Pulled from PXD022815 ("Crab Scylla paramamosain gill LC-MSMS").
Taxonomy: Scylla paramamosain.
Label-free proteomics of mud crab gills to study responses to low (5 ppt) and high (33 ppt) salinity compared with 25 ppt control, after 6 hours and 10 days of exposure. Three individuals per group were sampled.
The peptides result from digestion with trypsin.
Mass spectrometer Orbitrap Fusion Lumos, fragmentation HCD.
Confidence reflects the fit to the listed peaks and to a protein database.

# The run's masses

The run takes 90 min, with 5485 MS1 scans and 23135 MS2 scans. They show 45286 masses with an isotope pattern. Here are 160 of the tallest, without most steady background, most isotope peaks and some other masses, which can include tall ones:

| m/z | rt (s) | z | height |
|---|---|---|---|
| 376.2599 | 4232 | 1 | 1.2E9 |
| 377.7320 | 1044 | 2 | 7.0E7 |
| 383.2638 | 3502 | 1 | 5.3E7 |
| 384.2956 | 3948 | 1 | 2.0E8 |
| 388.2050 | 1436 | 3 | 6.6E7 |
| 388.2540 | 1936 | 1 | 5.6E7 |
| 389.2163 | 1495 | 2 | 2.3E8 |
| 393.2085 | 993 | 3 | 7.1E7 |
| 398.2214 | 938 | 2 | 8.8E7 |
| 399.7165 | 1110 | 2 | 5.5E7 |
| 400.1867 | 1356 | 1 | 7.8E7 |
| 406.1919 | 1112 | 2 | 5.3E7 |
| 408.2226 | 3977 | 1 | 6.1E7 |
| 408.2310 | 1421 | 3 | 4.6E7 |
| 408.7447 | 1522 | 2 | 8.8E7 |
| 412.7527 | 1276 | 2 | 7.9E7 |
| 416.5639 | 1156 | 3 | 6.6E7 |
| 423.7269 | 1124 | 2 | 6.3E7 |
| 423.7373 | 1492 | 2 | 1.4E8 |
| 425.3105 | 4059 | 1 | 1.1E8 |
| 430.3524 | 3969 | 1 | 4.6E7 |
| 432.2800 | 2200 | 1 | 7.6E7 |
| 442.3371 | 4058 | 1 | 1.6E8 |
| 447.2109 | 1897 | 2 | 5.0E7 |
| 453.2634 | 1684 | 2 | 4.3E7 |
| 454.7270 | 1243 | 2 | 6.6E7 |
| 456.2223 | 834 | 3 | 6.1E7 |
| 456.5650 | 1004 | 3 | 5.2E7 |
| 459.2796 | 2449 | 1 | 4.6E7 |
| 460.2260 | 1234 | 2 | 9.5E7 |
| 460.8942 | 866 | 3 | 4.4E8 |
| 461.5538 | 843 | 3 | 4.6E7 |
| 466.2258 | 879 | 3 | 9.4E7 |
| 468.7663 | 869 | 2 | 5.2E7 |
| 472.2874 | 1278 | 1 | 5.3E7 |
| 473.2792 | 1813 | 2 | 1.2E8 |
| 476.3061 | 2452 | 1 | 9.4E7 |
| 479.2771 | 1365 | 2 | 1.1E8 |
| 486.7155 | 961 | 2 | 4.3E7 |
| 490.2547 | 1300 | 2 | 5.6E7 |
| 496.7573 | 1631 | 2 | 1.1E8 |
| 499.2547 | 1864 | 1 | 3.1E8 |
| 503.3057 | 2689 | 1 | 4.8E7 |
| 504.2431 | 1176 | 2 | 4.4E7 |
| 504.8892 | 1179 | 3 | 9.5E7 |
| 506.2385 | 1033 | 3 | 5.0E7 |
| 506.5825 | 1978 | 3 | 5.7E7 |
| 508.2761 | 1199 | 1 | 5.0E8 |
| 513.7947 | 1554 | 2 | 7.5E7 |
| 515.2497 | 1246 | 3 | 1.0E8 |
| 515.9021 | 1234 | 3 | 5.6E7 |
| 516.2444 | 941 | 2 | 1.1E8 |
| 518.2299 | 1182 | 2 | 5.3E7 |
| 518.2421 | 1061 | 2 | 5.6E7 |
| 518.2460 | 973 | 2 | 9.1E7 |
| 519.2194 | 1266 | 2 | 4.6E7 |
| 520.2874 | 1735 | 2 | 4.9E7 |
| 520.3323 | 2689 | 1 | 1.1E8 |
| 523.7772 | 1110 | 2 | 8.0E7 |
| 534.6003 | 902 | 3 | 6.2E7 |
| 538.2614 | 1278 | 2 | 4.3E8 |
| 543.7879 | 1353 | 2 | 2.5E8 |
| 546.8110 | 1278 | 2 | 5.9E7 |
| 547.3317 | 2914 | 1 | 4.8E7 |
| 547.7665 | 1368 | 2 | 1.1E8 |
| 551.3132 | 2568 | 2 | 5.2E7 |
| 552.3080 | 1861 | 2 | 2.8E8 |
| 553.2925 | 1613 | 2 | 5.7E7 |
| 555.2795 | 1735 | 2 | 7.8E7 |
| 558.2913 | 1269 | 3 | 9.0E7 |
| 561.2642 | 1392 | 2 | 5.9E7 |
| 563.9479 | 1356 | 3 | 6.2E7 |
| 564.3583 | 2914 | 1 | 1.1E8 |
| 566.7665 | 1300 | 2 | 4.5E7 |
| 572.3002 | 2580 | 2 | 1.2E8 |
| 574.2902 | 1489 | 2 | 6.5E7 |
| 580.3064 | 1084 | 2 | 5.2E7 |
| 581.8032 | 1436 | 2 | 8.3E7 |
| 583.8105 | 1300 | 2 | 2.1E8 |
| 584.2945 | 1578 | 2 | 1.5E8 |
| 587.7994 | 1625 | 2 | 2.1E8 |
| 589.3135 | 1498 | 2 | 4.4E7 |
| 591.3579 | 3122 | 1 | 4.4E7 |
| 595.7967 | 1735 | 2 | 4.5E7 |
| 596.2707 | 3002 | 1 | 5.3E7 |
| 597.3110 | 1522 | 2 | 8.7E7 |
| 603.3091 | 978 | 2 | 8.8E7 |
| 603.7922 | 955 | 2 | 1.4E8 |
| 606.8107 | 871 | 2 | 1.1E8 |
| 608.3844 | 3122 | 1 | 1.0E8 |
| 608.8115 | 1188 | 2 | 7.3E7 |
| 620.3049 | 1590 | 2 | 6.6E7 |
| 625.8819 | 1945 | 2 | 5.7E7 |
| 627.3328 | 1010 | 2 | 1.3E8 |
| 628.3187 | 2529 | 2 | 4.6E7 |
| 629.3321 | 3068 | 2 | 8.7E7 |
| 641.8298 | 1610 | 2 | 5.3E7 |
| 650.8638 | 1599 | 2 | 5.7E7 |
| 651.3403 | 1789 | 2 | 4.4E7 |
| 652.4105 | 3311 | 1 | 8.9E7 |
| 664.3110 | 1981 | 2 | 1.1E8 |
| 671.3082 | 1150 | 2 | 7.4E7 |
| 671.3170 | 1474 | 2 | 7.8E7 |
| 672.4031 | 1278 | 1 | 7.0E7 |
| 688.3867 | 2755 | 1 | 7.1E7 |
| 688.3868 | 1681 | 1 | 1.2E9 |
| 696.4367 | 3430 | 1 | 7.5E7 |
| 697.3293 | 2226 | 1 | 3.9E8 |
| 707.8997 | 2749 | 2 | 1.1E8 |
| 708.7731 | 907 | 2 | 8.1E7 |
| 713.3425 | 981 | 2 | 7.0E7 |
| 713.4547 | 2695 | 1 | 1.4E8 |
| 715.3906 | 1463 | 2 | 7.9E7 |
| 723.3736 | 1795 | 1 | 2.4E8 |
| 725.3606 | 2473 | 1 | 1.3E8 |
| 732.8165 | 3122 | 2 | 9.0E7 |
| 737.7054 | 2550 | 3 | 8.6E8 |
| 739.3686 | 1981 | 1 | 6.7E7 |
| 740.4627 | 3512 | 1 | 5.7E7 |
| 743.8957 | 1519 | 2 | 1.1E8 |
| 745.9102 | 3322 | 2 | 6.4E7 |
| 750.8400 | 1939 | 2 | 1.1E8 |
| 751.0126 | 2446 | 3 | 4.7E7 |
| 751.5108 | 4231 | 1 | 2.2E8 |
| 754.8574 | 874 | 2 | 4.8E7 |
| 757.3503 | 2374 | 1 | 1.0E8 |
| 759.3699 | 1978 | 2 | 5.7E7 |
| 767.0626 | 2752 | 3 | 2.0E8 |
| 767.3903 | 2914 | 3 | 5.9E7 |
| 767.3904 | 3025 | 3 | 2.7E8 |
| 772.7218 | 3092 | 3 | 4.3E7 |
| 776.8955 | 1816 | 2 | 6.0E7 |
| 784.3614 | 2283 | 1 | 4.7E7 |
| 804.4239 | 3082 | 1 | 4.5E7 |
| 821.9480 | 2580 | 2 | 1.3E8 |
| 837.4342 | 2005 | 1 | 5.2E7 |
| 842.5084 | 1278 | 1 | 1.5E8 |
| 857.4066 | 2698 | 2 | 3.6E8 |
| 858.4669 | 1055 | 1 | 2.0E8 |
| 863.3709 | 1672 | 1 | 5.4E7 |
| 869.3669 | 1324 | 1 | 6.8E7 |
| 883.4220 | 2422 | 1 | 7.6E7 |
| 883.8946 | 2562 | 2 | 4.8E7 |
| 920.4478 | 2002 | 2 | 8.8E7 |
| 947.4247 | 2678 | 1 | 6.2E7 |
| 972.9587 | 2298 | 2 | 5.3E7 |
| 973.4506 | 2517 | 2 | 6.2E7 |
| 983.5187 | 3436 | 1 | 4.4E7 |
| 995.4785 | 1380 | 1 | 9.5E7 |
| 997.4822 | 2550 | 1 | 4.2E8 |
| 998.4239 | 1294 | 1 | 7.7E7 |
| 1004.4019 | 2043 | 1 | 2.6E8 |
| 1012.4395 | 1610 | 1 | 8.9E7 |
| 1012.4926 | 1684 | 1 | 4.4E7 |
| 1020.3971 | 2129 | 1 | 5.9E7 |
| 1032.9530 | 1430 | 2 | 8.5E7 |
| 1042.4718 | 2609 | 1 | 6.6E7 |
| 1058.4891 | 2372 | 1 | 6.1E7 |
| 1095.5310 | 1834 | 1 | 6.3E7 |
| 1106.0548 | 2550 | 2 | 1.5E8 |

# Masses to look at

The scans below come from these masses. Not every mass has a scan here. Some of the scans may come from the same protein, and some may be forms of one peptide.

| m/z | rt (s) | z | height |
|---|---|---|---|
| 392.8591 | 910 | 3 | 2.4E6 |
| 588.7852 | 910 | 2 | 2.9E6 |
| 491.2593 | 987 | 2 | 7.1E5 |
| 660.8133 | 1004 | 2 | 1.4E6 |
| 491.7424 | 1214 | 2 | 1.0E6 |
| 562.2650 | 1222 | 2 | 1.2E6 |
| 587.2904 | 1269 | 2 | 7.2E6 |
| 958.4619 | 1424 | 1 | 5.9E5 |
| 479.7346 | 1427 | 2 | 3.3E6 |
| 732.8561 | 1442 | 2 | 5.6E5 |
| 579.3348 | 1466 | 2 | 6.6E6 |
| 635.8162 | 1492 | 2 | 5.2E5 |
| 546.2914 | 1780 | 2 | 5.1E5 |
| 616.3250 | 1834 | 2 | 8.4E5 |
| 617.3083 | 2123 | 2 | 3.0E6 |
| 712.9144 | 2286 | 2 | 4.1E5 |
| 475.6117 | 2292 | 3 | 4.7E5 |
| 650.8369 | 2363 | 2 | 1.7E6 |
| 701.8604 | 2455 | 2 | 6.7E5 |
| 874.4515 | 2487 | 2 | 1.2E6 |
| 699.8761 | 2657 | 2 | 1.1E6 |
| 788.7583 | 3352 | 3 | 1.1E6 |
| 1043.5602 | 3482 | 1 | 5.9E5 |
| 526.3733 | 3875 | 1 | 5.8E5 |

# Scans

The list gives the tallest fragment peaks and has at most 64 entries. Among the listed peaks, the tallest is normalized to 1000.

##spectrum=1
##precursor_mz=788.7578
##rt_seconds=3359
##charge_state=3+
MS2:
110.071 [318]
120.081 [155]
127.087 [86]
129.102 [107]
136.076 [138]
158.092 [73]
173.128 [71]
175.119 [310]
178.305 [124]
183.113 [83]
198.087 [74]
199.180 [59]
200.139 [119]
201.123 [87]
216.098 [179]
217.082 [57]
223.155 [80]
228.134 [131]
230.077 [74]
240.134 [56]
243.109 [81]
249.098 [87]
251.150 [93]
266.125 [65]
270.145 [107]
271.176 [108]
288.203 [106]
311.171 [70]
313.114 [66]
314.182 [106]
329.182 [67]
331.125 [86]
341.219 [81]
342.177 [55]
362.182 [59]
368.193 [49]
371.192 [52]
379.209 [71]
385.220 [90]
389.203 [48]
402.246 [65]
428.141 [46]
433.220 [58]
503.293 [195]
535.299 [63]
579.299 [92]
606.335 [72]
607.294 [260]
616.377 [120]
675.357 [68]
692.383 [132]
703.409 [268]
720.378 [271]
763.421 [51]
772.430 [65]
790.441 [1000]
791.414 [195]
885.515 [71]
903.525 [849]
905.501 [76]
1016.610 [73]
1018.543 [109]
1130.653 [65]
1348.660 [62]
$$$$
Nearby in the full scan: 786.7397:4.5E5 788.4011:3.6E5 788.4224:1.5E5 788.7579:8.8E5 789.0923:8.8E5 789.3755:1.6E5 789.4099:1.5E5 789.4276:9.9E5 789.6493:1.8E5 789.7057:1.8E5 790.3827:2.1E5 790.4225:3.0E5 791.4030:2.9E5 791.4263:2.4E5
Ranked matches:
1. GGAGVQHIALNTDNIISSITNLR, probability 0.99
Source protein: 4-hydroxyphenylpyruvate dioxygenase (O3P69_012295, A0AAW0TD98)
Annotation: imm. H at 110.071; a3 at 158.092; int IS-CO at 173.128; y1 at 175.119; int IS-H2O at 183.113; int NT-H2O at 198.087; int VQ-CO at 200.139; int IS at 201.123; int NT at 216.098; int TD at 217.082; int HI-CO at 223.155; int VQ at 228.134; int DN at 230.077; b4 at 243.109; int HI at 251.150; int QH at 266.125; y2-NH3 at 271.176; y2 at 288.203; int LNT-H2O at 311.171; int NTD-H2O at 313.114; a5 at 314.182; int LNT at 329.182; int NTD at 331.125; int NII at 341.219; b5 at 342.177; int QHI at 379.209; y3-NH3 at 385.220; int SSIT at 389.203; y3 at 402.246; y4 at 503.293; a7 at 579.299; b7 at 607.294; y5 at 616.377; a8 at 692.383; y6 at 703.409; b8 at 720.378; a9 at 763.421; y7-H2O at 772.430; y7 at 790.441; b9 at 791.414; y8-H2O at 885.515; y8 at 903.525; y9 at 1016.610; b11 at 1018.543; y10 at 1130.653; b14 at 1348.660

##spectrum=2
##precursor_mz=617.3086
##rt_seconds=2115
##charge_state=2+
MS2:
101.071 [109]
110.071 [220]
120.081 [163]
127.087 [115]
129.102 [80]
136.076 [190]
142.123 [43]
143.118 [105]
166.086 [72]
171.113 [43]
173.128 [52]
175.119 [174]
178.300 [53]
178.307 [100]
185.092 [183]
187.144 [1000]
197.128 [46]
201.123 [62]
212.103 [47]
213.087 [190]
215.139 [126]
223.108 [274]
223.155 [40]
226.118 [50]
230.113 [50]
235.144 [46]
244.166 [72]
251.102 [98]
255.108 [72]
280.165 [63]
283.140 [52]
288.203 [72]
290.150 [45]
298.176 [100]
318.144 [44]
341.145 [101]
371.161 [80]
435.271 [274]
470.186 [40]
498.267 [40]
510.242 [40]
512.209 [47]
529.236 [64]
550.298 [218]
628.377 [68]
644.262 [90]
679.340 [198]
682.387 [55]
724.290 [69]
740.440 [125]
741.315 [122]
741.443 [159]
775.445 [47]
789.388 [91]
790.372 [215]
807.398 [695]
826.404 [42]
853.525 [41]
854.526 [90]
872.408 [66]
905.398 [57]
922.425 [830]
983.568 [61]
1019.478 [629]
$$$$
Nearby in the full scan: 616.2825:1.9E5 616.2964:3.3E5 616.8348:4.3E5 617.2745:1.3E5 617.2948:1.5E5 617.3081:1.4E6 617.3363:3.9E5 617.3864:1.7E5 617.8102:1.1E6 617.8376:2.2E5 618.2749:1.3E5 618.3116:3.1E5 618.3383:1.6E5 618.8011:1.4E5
Ranked matches:
1. TLPDQEDRIF, probability 0.99
Source protein: Uricase (O3P69_010338, A0AAW0TS19)
Annotation: imm. Q at 101.071; imm. F at 120.081; y1 at 166.086; int PD-CO at 185.092; a2 at 187.144; b2-H2O at 197.128; int PD at 213.087; b2 at 215.139; int PDQ at 341.145; y3 at 435.271; int PDQE at 470.186; y8²⁺ at 510.242; int QEDR at 529.236; y4 at 550.298; y5 at 679.340; int PDQEDR at 741.315; y6-H2O at 789.388; y6-NH3 at 790.372; y6 at 807.398; y7-NH3 at 905.398; y7 at 922.425; y8 at 1019.478

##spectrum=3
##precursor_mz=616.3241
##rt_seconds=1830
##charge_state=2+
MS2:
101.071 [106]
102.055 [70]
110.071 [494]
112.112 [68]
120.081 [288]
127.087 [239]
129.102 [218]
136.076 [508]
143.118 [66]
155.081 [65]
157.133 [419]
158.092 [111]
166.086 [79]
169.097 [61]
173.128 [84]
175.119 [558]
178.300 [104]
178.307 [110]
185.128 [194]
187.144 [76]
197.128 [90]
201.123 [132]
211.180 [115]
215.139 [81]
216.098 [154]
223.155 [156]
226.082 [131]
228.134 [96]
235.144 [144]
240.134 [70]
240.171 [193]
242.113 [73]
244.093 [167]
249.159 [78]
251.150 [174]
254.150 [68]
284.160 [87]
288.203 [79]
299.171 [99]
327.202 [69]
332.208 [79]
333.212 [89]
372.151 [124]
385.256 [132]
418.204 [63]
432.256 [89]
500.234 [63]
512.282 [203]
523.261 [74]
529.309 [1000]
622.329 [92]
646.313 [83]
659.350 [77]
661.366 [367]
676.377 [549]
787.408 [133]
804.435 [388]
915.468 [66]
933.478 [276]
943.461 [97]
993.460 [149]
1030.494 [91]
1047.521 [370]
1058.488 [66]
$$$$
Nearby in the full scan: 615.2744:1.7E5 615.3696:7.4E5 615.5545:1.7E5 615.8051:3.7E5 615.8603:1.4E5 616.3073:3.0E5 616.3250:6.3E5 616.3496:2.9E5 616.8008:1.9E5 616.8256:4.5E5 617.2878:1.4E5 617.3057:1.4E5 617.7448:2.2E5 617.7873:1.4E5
Ranked matches:
1. ALNEQFPGSLR, probability 0.99
Source protein: ER membrane protein complex subunit 2 (O3P69_009507, A0AAW0SUT8)
Annotation: imm. Q at 101.071; imm. E at 102.055; imm. F at 120.081; int PG-CO at 127.087; int PG at 155.081; a2 at 157.133; y1-NH3 at 158.092; int SL-CO at 173.128; y1 at 175.119; b2 at 185.128; int SL at 201.123; int NE-CO at 216.098; int NE-H2O at 226.082; int LN at 228.134; int PGS at 242.113; int NE at 244.093; y2 at 288.203; b3 at 299.171; int NEQ at 372.151; y4 at 432.256; y5-NH3 at 512.282; y5 at 529.309; y6-NH3 at 659.350; y6 at 676.377; y7-NH3 at 787.408; y7 at 804.435; y8-H2O at 915.468; y8 at 933.478; y9-NH3 at 1030.494; y9 at 1047.521

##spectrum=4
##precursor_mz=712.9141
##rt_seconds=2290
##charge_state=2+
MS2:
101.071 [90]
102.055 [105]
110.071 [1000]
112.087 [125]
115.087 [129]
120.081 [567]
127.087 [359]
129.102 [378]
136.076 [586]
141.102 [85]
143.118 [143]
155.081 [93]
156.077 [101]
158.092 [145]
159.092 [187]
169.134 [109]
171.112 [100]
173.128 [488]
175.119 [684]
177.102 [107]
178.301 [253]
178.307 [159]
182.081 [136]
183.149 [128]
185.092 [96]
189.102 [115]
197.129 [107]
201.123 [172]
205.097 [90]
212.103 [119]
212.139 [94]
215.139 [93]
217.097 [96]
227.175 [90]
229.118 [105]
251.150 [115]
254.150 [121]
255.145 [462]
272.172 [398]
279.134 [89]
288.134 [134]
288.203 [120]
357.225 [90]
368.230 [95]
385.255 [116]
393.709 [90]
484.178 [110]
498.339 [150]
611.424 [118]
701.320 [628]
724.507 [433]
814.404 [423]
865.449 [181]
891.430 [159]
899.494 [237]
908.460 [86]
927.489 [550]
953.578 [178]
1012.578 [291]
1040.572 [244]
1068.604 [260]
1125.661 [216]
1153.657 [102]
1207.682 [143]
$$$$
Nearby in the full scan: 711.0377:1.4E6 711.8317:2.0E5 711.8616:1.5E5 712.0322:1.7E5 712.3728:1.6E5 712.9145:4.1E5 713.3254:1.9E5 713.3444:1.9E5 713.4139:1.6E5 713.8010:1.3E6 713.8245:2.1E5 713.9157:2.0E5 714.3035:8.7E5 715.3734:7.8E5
Ranked matches:
1. SLRDNDLIILPR, probability 0.99
Source protein: Disease resistance R13L4/SHOC-2-like LRR domain-containing protein (O3P69_011113, A0AAW0SU11)
Annotation: imm. R-NH3 at 112.087; y1-NH3 at 158.092; a2 at 173.128; y1 at 175.119; b2 at 201.123; int LI at 227.175; int DL at 229.118; y2-NH3 at 255.145; y2 at 272.172; b3 at 357.225; y3-NH3 at 368.230; y3 at 385.255; y4 at 498.339; y5 at 611.424; b6 at 701.320; y6 at 724.507; b7 at 814.404; a8 at 899.494; b8 at 927.489; y8 at 953.578; a9 at 1012.578; b9 at 1040.572; y9 at 1068.604; a10 at 1125.661; b10 at 1153.657; y10-NH3 at 1207.682

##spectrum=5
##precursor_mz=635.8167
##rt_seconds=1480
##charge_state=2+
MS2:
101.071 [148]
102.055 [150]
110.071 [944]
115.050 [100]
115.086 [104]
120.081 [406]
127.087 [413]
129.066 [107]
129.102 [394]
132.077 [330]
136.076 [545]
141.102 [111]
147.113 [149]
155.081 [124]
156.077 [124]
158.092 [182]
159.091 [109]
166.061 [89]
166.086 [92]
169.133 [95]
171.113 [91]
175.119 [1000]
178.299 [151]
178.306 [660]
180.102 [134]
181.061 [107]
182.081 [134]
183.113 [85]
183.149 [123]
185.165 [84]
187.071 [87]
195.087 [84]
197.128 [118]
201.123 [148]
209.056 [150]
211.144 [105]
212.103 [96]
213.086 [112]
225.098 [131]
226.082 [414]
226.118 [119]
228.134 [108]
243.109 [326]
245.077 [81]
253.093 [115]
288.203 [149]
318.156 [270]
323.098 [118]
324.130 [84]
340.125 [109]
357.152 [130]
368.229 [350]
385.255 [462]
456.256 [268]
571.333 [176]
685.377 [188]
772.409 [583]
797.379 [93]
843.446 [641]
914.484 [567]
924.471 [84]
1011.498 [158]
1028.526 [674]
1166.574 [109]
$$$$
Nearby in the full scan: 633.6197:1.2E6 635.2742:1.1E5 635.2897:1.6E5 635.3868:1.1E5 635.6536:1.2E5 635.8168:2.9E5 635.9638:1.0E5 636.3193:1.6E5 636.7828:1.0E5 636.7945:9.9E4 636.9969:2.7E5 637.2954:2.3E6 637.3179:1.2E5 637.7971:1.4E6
Ranked matches:
1. NQNAASNWPLR, probability 0.99
Source protein: Sulfatase N-terminal domain-containing protein (O3P69_000844, A0AAW0USB5)
Annotation: imm. Q at 101.071; y1-NH3 at 158.092; imm. W at 159.091; y1 at 175.119; int PL-CO at 183.149; int PL at 211.144; b2-H2O at 225.098; b2-NH3 at 226.082; b2 at 243.109; y2 at 288.203; b3-NH3 at 340.125; b3 at 357.152; y3-NH3 at 368.229; y3 at 385.255; y4 at 571.333; y5 at 685.377; y6 at 772.409; y7 at 843.446; y8 at 914.484; y9-NH3 at 1011.498; y9 at 1028.526

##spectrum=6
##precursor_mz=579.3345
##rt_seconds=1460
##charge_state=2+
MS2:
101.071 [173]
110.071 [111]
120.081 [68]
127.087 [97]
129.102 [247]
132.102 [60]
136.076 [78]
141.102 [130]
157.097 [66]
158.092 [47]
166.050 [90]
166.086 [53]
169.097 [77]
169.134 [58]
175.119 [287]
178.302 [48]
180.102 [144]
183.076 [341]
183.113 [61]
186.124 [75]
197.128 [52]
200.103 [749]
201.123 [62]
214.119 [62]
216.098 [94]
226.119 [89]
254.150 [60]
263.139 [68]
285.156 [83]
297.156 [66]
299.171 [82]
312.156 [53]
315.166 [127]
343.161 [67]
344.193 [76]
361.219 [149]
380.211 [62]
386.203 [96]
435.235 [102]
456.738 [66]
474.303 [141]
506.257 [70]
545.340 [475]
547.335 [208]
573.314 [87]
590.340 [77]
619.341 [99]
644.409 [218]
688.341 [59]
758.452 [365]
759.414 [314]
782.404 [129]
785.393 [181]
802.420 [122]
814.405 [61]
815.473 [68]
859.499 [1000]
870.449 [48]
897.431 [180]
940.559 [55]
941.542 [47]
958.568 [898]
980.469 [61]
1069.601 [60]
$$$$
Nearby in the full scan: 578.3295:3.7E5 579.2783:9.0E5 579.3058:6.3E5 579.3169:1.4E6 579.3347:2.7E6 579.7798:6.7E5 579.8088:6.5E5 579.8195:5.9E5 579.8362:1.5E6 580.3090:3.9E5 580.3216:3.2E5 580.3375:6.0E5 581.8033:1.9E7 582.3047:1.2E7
Ranked matches:
1. AQVTNVAISVR, probability 0.99
Source protein: Uricase (O3P69_010338, A0AAW0TS19)
Annotation: imm. Q at 101.071; y1-NH3 at 158.092; y1 at 175.119; b2-NH3 at 183.076; int VT-H2O at 183.113; int NV-CO at 186.124; b2 at 200.103; int VT at 201.123; int NV at 214.119; int TN at 216.098; int NVA at 285.156; int VTN-H2O at 297.156; b3 at 299.171; int VTN at 315.166; y3-NH3 at 344.193; y3 at 361.219; int TNVA at 386.203; y4 at 474.303; y5 at 545.340; y6 at 644.409; y7 at 758.452; y8 at 859.499; y9-H2O at 940.559; y9-NH3 at 941.542; y9 at 958.568; y10-NH3 at 1069.601

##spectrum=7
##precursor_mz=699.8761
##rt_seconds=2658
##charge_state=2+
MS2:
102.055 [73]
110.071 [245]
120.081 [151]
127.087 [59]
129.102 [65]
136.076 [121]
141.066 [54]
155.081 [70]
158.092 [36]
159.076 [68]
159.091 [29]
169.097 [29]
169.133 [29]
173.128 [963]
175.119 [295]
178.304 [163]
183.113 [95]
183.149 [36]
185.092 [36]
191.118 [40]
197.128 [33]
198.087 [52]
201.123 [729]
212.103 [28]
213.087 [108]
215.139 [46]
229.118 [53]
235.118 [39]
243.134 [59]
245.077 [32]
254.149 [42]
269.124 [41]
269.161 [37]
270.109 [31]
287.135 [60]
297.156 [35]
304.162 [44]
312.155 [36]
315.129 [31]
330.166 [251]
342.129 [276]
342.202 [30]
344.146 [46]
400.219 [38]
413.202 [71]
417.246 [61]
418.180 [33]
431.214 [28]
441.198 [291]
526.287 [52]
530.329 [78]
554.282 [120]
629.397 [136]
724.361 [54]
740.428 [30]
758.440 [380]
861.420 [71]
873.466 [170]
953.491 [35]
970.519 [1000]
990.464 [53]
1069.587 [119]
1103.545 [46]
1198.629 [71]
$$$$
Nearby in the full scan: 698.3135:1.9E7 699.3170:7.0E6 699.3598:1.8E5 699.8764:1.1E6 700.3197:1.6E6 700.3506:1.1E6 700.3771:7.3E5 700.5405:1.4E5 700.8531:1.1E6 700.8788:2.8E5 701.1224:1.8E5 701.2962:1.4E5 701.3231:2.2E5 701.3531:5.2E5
Ranked matches:
1. SLEVPDEVIIER, probability 0.99
Source protein: GTP:AMP phosphotransferase, mitochondrial (O3P69_005026, A0AAW0U9M2)
Annotation: imm. E at 102.055; y1-NH3 at 158.092; int VP-CO at 169.133; a2 at 173.128; y1 at 175.119; b2-H2O at 183.113; int PD-CO at 185.092; int VP at 197.128; b2 at 201.123; int PD at 213.087; int LE-CO at 215.139; int EV at 229.118; int LE at 243.134; int DE at 245.077; y2-NH3 at 287.135; y2 at 304.162; b3-H2O at 312.155; b3 at 330.166; int PDE at 342.129; int LEV at 342.202; int DEV at 344.146; y3-NH3 at 400.219; y3 at 417.246; int EVPD at 441.198; b5 at 526.287; y4 at 530.329; int PDEVI at 554.282; y5 at 629.397; y6-H2O at 740.428; y6 at 758.440; y7 at 873.466; y8-NH3 at 953.491; y8 at 970.519; y9 at 1069.587; y10 at 1198.629

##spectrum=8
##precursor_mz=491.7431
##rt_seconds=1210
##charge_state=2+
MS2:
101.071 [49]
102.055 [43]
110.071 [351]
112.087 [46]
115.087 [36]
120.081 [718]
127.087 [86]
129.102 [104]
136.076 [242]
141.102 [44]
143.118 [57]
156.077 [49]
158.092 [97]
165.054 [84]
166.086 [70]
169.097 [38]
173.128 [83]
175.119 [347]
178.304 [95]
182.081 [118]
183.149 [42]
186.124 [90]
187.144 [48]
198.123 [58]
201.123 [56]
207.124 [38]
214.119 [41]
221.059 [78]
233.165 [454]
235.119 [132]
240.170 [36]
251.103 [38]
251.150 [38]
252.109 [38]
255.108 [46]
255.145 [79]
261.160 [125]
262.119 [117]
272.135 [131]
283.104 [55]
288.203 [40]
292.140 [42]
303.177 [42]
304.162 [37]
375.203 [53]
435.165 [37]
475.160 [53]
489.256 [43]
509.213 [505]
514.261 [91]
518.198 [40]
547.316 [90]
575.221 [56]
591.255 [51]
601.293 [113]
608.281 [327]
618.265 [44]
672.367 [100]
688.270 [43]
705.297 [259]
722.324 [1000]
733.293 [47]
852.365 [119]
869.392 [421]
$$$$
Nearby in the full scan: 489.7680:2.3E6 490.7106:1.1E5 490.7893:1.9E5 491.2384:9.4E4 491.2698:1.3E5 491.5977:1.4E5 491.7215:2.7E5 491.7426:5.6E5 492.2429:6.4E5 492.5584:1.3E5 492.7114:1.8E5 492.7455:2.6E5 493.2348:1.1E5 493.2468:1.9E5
Ranked matches:
1. IFNVGM(+31.99)NR, probability 0.90
Source protein: Disease resistance R13L4/SHOC-2-like LRR domain-containing protein (O3P69_011113, A0AAW0SU11)
Annotation: imm. R-NH3 at 112.087; imm. F at 120.081; y1-NH3 at 158.092; y1 at 175.119; int NV-CO at 186.124; int NV at 214.119; int GM(+31.99) at 221.059; a2 at 233.165; y4²⁺ at 255.108; b2 at 261.160; int FN at 262.119; y2-NH3 at 272.135; b3 at 375.203; y3-NH3 at 435.165; y4 at 509.213; b5-NH3 at 514.261; y5-NH3 at 591.255; y5 at 608.281; y6-NH3 at 705.297; y6 at 722.324; y7-NH3 at 852.365; y7 at 869.392

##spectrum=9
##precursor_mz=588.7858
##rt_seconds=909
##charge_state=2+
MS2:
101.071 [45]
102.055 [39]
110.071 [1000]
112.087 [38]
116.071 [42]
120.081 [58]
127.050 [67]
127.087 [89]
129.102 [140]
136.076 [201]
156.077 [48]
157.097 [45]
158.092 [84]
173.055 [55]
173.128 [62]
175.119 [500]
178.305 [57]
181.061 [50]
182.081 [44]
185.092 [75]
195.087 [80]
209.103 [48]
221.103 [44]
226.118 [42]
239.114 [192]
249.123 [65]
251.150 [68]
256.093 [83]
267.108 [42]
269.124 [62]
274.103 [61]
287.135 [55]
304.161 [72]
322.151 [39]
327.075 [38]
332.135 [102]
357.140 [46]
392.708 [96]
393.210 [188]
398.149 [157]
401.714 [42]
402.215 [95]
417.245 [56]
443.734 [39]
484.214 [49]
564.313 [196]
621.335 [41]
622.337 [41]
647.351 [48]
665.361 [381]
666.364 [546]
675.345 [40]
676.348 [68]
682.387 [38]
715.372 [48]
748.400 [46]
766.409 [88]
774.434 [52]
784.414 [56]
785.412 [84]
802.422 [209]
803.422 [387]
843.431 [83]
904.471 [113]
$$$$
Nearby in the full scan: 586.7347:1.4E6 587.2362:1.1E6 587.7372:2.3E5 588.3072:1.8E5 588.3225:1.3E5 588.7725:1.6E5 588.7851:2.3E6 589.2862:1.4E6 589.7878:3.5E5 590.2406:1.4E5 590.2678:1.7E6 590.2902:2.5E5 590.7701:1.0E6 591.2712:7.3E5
Ranked matches:
1. GDTTHTFIER, probability 0.99
Source protein: 4-hydroxyphenylpyruvate dioxygenase (O3P69_012295, A0AAW0TD98)
Annotation: imm. E at 102.055; imm. H at 110.071; imm. R-NH3 at 112.087; imm. F at 120.081; y1-NH3 at 158.092; b2 at 173.055; y1 at 175.119; int TH-H2O at 221.103; int TH at 239.114; int TF at 249.123; b3-H2O at 256.093; b3 at 274.103; y2-NH3 at 287.135; y2 at 304.161; b4-H2O at 357.140; y6-H2O²⁺ at 392.708; y6²⁺ at 401.714; y3 at 417.245; y4 at 564.313; y5-H2O at 647.351; y5 at 665.361; y6-H2O at 784.414; y6 at 802.422

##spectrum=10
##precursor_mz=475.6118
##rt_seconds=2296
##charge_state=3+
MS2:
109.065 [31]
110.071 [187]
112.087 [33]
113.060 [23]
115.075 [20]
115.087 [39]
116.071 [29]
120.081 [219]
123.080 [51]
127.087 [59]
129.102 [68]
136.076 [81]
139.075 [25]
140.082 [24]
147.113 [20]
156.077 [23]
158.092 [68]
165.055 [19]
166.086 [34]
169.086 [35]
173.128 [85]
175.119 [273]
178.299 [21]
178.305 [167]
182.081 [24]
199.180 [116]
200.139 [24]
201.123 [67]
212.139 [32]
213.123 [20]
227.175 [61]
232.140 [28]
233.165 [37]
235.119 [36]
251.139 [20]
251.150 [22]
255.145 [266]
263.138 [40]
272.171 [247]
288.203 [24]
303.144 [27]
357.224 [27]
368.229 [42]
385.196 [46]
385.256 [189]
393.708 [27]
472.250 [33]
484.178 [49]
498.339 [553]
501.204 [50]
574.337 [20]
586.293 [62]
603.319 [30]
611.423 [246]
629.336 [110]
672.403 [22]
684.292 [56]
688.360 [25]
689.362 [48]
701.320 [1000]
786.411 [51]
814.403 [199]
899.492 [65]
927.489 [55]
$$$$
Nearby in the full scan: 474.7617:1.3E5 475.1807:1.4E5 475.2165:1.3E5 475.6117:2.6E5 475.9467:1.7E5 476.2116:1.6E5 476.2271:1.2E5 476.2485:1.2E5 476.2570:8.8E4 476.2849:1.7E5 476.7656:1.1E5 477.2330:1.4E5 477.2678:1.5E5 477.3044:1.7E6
Same neutral mass as scan 4, at another charge and at about the same time. Shared peaks include that scan's b6, b7, b8, y1, y2, y3, y4 and y5.
Ranked matches:
1. SLRDNDLIILPR, probability 0.99
Source protein: Disease resistance R13L4/SHOC-2-like LRR domain-containing protein (O3P69_011113, A0AAW0SU11)
Annotation: imm. R-NH3 at 112.087; y1-NH3 at 158.092; a2 at 173.128; y1 at 175.119; int LI-CO at 199.180; b2 at 201.123; int LI at 227.175; y2-NH3 at 255.145; y2 at 272.171; b3 at 357.224; y3-NH3 at 368.229; y3 at 385.256; b4 at 472.250; y4 at 498.339; int RDND at 501.204; b5 at 586.293; y5 at 611.423; b6-NH3 at 684.292; b6 at 701.320; a7 at 786.411; b7 at 814.403; a8 at 899.492; b8 at 927.489

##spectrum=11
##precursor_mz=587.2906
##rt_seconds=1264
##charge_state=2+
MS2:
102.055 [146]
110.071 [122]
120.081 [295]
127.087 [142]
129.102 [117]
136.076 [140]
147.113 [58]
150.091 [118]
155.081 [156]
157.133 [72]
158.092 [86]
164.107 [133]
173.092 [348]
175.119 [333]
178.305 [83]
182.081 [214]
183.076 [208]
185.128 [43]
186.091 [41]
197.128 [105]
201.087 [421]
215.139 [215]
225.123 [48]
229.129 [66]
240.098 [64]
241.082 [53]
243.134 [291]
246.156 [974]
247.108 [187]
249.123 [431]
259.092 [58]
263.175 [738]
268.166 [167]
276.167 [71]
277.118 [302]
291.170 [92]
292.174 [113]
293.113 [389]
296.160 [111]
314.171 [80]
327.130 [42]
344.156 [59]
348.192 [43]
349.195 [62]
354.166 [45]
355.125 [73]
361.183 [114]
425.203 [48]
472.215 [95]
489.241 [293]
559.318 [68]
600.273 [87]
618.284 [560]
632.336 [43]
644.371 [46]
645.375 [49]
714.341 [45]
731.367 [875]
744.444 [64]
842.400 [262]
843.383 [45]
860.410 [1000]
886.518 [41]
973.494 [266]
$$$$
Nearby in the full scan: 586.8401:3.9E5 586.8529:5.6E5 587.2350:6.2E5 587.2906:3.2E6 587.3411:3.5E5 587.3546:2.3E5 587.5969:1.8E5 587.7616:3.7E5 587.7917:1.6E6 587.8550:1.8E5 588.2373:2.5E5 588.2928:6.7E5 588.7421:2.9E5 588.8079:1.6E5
Ranked matches:
1. EAIELEQDAR, probability 0.99
Source protein: 4-hydroxyphenylpyruvate dioxygenase (O3P69_012295, A0AAW0TD98)
Annotation: a1 at 102.055; int AI-CO at 157.133; y1-NH3 at 158.092; a2 at 173.092; y1 at 175.119; b2-H2O at 183.076; int AI at 185.128; b2 at 201.087; int IE-CO at 215.139; int IE-H2O at 225.123; y2-NH3 at 229.129; int IE at 243.134; y2 at 246.156; b3-H2O at 296.160; b3 at 314.171; y3-NH3 at 344.156; y3 at 361.183; b4-H2O at 425.203; y4-NH3 at 472.215; y4 at 489.241; y5-H2O at 600.273; y5 at 618.284; y6-NH3 at 714.341; y6 at 731.367; y7-H2O at 842.400; y7-NH3 at 843.383; y7 at 860.410; y8 at 973.494

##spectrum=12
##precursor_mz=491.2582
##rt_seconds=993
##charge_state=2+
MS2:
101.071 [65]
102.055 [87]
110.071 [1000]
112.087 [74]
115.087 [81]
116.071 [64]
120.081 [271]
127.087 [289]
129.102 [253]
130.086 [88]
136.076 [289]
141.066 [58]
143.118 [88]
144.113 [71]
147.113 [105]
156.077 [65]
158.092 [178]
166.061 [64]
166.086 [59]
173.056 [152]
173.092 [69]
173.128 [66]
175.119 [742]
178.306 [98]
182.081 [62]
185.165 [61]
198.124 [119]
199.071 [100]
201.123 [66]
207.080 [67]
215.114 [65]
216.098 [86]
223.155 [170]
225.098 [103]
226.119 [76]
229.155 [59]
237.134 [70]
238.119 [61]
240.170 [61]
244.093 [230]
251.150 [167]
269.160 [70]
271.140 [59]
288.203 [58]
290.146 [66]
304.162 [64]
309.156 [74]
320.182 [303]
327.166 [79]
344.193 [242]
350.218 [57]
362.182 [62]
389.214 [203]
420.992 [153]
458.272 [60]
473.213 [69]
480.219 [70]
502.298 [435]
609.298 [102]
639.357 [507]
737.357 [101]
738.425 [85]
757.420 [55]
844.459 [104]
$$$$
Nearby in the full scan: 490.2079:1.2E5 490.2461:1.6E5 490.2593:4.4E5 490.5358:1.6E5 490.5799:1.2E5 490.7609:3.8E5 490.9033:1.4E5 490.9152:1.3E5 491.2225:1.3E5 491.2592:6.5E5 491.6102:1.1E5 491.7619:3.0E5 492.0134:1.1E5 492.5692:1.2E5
Ranked matches:
1. N(+0.98)GAVHIVDR, probability 0.98
Source protein: FAS1 domain-containing protein (O3P69_006417, A0AAW0U3W5)
Annotation: imm. H at 110.071; imm. R-NH3 at 112.087; y1-NH3 at 158.092; b2 at 173.056; y1 at 175.119; a3 at 216.098; int HI-CO at 223.155; int VH at 237.134; b3 at 244.093; int HI at 251.150; y2 at 290.146; y5²⁺ at 320.182; int VHI at 350.218; y3 at 389.214; b5 at 480.219; y4 at 502.298; y5 at 639.357; y6 at 738.425

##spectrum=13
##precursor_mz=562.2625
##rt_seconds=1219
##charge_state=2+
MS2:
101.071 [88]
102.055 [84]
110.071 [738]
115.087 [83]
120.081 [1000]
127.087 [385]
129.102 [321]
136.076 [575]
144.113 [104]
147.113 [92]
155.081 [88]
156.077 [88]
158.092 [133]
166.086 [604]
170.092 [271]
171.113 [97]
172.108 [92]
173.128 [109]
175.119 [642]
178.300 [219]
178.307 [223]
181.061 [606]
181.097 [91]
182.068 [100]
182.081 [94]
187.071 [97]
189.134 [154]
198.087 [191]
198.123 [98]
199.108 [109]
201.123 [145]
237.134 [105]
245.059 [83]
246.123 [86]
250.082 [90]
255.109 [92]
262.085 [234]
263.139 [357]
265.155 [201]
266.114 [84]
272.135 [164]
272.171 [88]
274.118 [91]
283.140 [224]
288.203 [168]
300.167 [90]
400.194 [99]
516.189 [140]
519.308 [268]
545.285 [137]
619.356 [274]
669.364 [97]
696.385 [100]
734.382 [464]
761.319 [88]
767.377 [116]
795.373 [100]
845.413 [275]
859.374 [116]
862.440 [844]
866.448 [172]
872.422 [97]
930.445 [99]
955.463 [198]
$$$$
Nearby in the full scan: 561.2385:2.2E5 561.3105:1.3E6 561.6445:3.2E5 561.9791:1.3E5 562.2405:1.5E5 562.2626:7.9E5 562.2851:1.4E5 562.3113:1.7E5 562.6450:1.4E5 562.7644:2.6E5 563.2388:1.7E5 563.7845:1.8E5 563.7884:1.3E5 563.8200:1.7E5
Ranked matches:
1. NM(+15.99)QDRPTVF, probability 0.99
Source protein: 4-hydroxyphenylpyruvate dioxygenase (O3P69_012295, A0AAW0TD98)
Annotation: imm. Q at 101.071; imm. F at 120.081; y1 at 166.086; b2-CH4SO at 198.087; b2-NH3 at 245.059; b2 at 262.085; y2 at 265.155; int QDR at 400.194; y5 at 619.356; y6 at 734.382; b7-CH4SO at 795.373; y7-NH3 at 845.413; b7 at 859.374; y7 at 862.440

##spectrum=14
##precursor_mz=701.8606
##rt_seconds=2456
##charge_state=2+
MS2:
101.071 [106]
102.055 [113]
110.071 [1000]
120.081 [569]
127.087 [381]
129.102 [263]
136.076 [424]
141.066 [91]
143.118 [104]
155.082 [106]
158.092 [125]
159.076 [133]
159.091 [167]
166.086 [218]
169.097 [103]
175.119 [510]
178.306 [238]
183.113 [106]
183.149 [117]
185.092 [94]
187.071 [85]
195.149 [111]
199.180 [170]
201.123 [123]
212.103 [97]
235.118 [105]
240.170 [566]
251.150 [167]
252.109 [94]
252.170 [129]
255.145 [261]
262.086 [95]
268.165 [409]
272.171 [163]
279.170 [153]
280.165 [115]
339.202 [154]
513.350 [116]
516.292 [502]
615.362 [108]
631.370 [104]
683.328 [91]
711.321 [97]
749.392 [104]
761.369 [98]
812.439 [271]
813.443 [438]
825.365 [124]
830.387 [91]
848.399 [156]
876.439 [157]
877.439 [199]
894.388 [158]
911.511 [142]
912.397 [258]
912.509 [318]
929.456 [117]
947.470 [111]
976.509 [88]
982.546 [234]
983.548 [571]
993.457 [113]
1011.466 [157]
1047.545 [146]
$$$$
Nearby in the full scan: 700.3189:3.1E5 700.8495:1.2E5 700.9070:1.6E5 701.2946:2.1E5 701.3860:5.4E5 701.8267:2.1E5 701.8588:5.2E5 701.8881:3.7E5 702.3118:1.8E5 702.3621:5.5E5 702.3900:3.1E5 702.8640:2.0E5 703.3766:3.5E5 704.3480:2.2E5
Ranked matches:
1. ANQM(+15.99)LHNSVILF, probability 0.85
2. none of these, probability 0.15
Source protein: Sulfatase N-terminal domain-containing protein (O3P69_000844, A0AAW0USB5)
Annotation: imm. Q at 101.071; imm. H at 110.071; imm. F at 120.081; a2 at 158.092; y1 at 166.086; y2 at 279.170; a6 at 683.328; b6 at 711.321; b7-CH4SO at 761.369; b7 at 825.365; b8-CH4SO at 848.399; b8-H2O at 894.388; b8 at 912.397; b9-CH4SO at 947.470; b9-H2O at 993.457; b9 at 1011.466

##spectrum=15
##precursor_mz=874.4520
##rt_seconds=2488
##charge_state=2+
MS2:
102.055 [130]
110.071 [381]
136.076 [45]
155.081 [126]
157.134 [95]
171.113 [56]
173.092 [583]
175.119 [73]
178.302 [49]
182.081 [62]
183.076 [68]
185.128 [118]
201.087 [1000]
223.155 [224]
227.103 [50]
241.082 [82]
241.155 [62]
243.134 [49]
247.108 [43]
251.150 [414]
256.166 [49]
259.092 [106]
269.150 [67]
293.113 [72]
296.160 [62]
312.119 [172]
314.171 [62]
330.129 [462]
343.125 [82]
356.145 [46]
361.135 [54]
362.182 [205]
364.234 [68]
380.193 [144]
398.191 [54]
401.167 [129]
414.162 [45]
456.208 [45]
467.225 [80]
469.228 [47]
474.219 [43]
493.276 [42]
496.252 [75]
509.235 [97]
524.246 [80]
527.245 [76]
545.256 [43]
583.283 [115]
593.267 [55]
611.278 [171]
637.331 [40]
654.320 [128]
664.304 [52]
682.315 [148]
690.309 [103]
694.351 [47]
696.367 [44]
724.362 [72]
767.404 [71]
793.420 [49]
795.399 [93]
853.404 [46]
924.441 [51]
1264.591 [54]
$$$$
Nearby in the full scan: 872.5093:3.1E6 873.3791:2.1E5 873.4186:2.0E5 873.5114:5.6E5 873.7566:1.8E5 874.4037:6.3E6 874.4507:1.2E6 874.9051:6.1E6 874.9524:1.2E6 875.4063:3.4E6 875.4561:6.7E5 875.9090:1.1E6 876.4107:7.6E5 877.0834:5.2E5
Ranked matches:
1. VALSLNNNEVNIYER, probability 0.90
Source protein: Actin-related protein 2/3 complex subunit (O3P69_004997, A0AAW0UEP1)
Annotation: imm. E at 102.055; imm. Y at 136.076; b2 at 171.113; y1 at 175.119; y3 at 467.225; y5 at 694.351; y6 at 793.420; y10 at 1264.591

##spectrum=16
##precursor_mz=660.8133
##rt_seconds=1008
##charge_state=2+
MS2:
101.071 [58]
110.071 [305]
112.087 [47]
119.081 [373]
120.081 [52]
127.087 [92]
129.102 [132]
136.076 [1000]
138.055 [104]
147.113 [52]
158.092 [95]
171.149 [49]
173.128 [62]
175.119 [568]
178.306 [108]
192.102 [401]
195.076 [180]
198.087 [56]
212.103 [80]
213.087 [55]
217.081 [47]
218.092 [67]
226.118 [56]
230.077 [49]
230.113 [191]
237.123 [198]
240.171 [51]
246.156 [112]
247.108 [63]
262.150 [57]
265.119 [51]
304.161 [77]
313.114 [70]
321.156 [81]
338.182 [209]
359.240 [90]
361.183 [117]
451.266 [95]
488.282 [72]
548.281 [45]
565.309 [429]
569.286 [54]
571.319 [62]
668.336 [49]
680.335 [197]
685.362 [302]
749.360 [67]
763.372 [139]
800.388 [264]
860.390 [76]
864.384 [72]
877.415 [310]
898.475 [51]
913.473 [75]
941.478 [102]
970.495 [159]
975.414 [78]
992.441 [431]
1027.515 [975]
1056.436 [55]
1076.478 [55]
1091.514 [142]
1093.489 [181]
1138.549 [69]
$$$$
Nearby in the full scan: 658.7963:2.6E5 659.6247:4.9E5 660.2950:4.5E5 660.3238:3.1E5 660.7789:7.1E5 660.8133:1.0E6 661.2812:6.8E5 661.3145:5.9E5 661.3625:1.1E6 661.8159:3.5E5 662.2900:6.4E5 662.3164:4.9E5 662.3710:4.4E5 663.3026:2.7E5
Ranked matches:
1. TQGGLDNM(+15.99)EIAR, probability 0.99
Source protein: ER membrane protein complex subunit 2 (O3P69_009507, A0AAW0SUT8)
Annotation: imm. Q at 101.071; imm. R-NH3 at 112.087; y1-NH3 at 158.092; y1 at 175.119; b2-H2O at 212.103; b2-NH3 at 213.087; b2 at 230.113; y2 at 246.156; y3 at 359.240; y4 at 488.282; y5-CH4SO at 571.319; y6-CH4SO at 685.362; y6 at 749.360; y7-CH4SO at 800.388; y7 at 864.384; y8-CH4SO at 913.473; y9-CH4SO at 970.495; y10-CH4SO at 1027.515; y10 at 1091.514

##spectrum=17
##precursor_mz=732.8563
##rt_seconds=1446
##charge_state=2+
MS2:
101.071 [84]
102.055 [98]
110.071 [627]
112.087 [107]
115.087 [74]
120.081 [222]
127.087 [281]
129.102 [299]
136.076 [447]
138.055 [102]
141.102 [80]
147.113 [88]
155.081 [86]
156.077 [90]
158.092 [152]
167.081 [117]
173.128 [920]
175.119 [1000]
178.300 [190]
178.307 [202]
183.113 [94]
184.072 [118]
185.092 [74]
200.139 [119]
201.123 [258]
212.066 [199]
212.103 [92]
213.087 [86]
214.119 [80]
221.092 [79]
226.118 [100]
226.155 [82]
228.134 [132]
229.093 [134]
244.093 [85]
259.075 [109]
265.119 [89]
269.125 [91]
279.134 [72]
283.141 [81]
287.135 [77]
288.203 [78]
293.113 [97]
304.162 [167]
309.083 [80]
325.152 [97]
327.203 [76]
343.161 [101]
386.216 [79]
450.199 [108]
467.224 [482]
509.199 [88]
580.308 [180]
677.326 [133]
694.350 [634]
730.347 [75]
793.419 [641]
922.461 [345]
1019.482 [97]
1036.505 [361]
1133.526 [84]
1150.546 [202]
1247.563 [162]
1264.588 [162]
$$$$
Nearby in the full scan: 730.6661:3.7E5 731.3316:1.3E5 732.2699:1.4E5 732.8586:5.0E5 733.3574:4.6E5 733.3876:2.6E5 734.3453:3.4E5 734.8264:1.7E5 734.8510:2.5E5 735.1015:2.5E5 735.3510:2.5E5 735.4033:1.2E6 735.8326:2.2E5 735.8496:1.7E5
Compared with scan 15, the neutral mass is about 283.19 Da lighter. Shared peaks include that scan's y1, y3, y5, y6 and y10.
Ranked matches:
1. SLNNNEVNIYER, probability 0.99
Source protein: Actin-related protein 2/3 complex subunit (O3P69_004997, A0AAW0UEP1)
Annotation: imm. E at 102.055; imm. R-NH3 at 112.087; imm. Y at 136.076; y1-NH3 at 158.092; a2 at 173.128; y1 at 175.119; b2-H2O at 183.113; int LN-CO at 200.139; b2 at 201.123; int VN at 214.119; int LN at 228.134; int NN at 229.093; int NE at 244.093; int YE-CO at 265.119; y2-NH3 at 287.135; int YE at 293.113; y2 at 304.162; int NEV-H2O at 325.152; int VNI at 327.203; int NEV at 343.161; y3-NH3 at 450.199; y3 at 467.224; y4 at 580.308; y5-NH3 at 677.326; y5 at 694.350; y6 at 793.419; y7 at 922.461; y8-NH3 at 1019.482; y8 at 1036.505; y9-NH3 at 1133.526; y9 at 1150.546; y10-NH3 at 1247.563; y10 at 1264.588

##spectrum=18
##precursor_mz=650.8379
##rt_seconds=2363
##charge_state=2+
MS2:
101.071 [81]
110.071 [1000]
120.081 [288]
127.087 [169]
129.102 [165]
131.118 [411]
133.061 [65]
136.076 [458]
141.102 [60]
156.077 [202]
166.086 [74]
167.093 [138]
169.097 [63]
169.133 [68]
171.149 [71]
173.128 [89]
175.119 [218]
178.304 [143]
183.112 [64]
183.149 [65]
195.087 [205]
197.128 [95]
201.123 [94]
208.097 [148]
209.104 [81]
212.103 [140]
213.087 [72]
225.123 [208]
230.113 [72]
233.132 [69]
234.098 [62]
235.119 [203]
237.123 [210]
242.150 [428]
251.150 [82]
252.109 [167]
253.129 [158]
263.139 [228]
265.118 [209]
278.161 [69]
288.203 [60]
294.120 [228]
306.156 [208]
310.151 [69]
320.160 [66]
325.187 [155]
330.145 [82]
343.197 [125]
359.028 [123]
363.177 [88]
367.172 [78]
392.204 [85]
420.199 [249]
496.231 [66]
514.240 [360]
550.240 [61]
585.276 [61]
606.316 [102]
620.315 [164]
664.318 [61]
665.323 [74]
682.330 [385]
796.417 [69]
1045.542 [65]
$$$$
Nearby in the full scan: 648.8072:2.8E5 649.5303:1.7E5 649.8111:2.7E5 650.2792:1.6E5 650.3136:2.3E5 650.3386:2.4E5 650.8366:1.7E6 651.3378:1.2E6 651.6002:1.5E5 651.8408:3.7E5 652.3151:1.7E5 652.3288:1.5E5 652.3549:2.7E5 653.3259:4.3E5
Ranked matches:
1. LQTYIPAHGGPF, probability 0.99
Source protein: GTP:AMP phosphotransferase, mitochondrial (O3P69_005026, A0AAW0U9M2)
Annotation: imm. Q at 101.071; imm. H at 110.071; imm. F at 120.081; imm. Y at 136.076; y1 at 166.086; int GGP at 212.103; b2-NH3 at 225.123; b2 at 242.150; int HGG at 252.109; y2 at 263.139; int PAH at 306.156; y3 at 320.160; b3-H2O at 325.187; b3 at 343.197; int PAHG at 363.177; int PAHGG at 420.199; y5 at 514.240; y6 at 585.276; y7 at 682.330

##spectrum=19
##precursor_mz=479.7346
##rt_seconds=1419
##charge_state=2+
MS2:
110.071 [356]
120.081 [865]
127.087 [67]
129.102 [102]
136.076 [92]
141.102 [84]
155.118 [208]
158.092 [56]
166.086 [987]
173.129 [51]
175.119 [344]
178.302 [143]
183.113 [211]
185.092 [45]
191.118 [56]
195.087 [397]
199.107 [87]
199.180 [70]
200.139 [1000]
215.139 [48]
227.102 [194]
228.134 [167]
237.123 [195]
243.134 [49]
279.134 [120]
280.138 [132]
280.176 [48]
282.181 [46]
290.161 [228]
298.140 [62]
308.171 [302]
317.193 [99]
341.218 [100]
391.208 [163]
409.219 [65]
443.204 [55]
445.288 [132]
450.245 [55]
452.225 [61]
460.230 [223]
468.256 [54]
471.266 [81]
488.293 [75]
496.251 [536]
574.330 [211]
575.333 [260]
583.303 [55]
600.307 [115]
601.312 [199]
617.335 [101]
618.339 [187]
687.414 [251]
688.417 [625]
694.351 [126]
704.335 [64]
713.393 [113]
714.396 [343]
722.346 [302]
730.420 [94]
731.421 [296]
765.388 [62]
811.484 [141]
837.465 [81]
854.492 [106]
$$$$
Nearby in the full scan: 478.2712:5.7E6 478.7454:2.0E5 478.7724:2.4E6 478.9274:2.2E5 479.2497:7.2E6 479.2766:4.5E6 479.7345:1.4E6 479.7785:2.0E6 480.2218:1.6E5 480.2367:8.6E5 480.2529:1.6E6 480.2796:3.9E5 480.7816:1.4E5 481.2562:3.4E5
Ranked matches:
1. HGITSPEAF, probability 0.99
Source protein: Uricase (O3P69_010338, A0AAW0TS19)
Annotation: imm. H at 110.071; imm. F at 120.081; y1 at 166.086; b2 at 195.087; y2 at 237.123; a3 at 280.176; b3-H2O at 290.161; int PEA at 298.140; b3 at 308.171; b4-H2O at 391.208; b4 at 409.219; a5 at 468.256; b5 at 496.251; a7 at 694.351; b7-H2O at 704.335; b7 at 722.346

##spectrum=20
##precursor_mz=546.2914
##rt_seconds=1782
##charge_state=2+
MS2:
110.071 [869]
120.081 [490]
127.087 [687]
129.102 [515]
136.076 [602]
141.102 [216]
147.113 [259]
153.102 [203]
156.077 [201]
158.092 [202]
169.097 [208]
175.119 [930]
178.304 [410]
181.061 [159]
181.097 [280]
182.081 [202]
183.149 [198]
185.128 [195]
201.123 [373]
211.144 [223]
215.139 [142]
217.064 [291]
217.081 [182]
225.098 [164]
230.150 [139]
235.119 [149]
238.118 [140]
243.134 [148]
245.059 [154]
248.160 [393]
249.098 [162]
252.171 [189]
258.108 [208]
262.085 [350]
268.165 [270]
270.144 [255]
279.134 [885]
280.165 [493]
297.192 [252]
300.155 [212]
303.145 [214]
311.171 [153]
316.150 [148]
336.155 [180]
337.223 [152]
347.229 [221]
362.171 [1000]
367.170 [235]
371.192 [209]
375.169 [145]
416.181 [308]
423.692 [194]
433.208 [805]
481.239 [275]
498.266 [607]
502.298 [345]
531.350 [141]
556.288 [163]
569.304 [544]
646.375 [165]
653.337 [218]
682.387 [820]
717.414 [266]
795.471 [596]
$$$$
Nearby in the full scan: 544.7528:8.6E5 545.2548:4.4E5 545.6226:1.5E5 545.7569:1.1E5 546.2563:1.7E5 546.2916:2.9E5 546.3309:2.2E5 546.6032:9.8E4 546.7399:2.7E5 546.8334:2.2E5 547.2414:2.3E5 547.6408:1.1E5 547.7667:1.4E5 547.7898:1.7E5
Ranked matches:
1. M(+15.99)NLADALVTK, probability 0.90
Source protein: cAMP-dependent protein kinase type II regulatory subunit (O3P69_009144, A0AAW0T980)
Annotation: y1-H2O at 129.102; y1 at 147.113; y2-H2O at 230.150; b2-NH3 at 245.059; y2 at 248.160; b2 at 262.085; b3-CH4SO at 311.171; y3 at 347.229; b3 at 375.169; y5 at 531.350; y6 at 646.375; y7 at 717.414

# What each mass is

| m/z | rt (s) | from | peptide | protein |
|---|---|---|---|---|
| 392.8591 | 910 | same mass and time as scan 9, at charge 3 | GDTTHTFIER | 4-hydroxyphenylpyruvate dioxygenase (A0AAW0TD98) |
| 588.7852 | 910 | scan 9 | GDTTHTFIER | 4-hydroxyphenylpyruvate dioxygenase (A0AAW0TD98) |
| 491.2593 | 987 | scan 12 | N(+0.98)GAVHIVDR | FAS1 domain-containing protein (A0AAW0U3W5) |
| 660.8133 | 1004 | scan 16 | TQGGLDNM(+15.99)EIAR | ER membrane protein complex subunit 2 (A0AAW0SUT8) |
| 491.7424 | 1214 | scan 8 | IFNVGM(+31.99)NR | Disease resistance R13L4/SHOC-2-like LRR domain-containing protein (A0AAW0SU11) |
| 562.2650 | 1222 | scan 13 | NM(+15.99)QDRPTVF | 4-hydroxyphenylpyruvate dioxygenase (A0AAW0TD98) |
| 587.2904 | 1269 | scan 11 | EAIELEQDAR | 4-hydroxyphenylpyruvate dioxygenase (A0AAW0TD98) |
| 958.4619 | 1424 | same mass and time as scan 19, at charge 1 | HGITSPEAF | Uricase (A0AAW0TS19) |
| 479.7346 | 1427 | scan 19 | HGITSPEAF | Uricase (A0AAW0TS19) |
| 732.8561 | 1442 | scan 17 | SLNNNEVNIYER | Actin-related protein 2/3 complex subunit (A0AAW0UEP1) |
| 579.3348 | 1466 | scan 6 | AQVTNVAISVR | Uricase (A0AAW0TS19) |
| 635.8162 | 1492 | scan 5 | NQNAASNWPLR | Sulfatase N-terminal domain-containing protein (A0AAW0USB5) |
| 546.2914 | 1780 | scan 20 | M(+15.99)NLADALVTK | cAMP-dependent protein kinase type II regulatory subunit (A0AAW0T980) |
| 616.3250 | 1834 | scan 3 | ALNEQFPGSLR | ER membrane protein complex subunit 2 (A0AAW0SUT8) |
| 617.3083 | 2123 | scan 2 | TLPDQEDRIF | Uricase (A0AAW0TS19) |
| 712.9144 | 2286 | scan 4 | SLRDNDLIILPR | Disease resistance R13L4/SHOC-2-like LRR domain-containing protein (A0AAW0SU11) |
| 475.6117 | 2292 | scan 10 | SLRDNDLIILPR | Disease resistance R13L4/SHOC-2-like LRR domain-containing protein (A0AAW0SU11) |
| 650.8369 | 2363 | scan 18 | LQTYIPAHGGPF | GTP:AMP phosphotransferase, mitochondrial (A0AAW0U9M2) |
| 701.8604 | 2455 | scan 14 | ANQM(+15.99)LHNSVILF | Sulfatase N-terminal domain-containing protein (A0AAW0USB5) |
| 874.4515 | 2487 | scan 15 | VALSLNNNEVNIYER | Actin-related protein 2/3 complex subunit (A0AAW0UEP1) |
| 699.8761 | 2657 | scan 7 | SLEVPDEVIIER | GTP:AMP phosphotransferase, mitochondrial (A0AAW0U9M2) |
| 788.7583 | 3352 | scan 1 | GGAGVQHIALNTDNIISSITNLR | 4-hydroxyphenylpyruvate dioxygenase (A0AAW0TD98) |
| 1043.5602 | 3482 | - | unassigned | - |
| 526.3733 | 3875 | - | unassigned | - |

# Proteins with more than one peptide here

- Scans 1, 9, 11 and 13: 4 peptides of 4-hydroxyphenylpyruvate dioxygenase (O3P69_012295, A0AAW0TD98). These scans cover residues 140-149, 261-283, 340-348 and 370-379 of its 382 residues.
- Scans 2, 6 and 19: 3 peptides of Uricase (O3P69_010338, A0AAW0TS19). These scans cover residues 173-181, 194-204 and 255-264 of its 385 residues.
- Scans 3 and 16: 2 peptides of ER membrane protein complex subunit 2 (O3P69_009507, A0AAW0SUT8). These scans cover residues 74-84 and 197-208 of its 290 residues.
- Scans 4, 8 and 10: 2 peptides of Disease resistance R13L4/SHOC-2-like LRR domain-containing protein (O3P69_011113, A0AAW0SU11). These scans cover residues 90-97 and 164-175 of its 276 residues.
- Scans 5 and 14: 2 peptides of Sulfatase N-terminal domain-containing protein (O3P69_000844, A0AAW0USB5). These scans cover residues 293-304 and 316-326 of its 598 residues.
- Scans 7 and 18: 2 peptides of GTP:AMP phosphotransferase, mitochondrial (O3P69_005026, A0AAW0U9M2). These scans cover residues 328-339 and 427-438 of its 438 residues.
- Scans 15 and 17: 2 peptides of Actin-related protein 2/3 complex subunit (O3P69_004997, A0AAW0UEP1). These scans cover residues 24-38 of its 373 residues.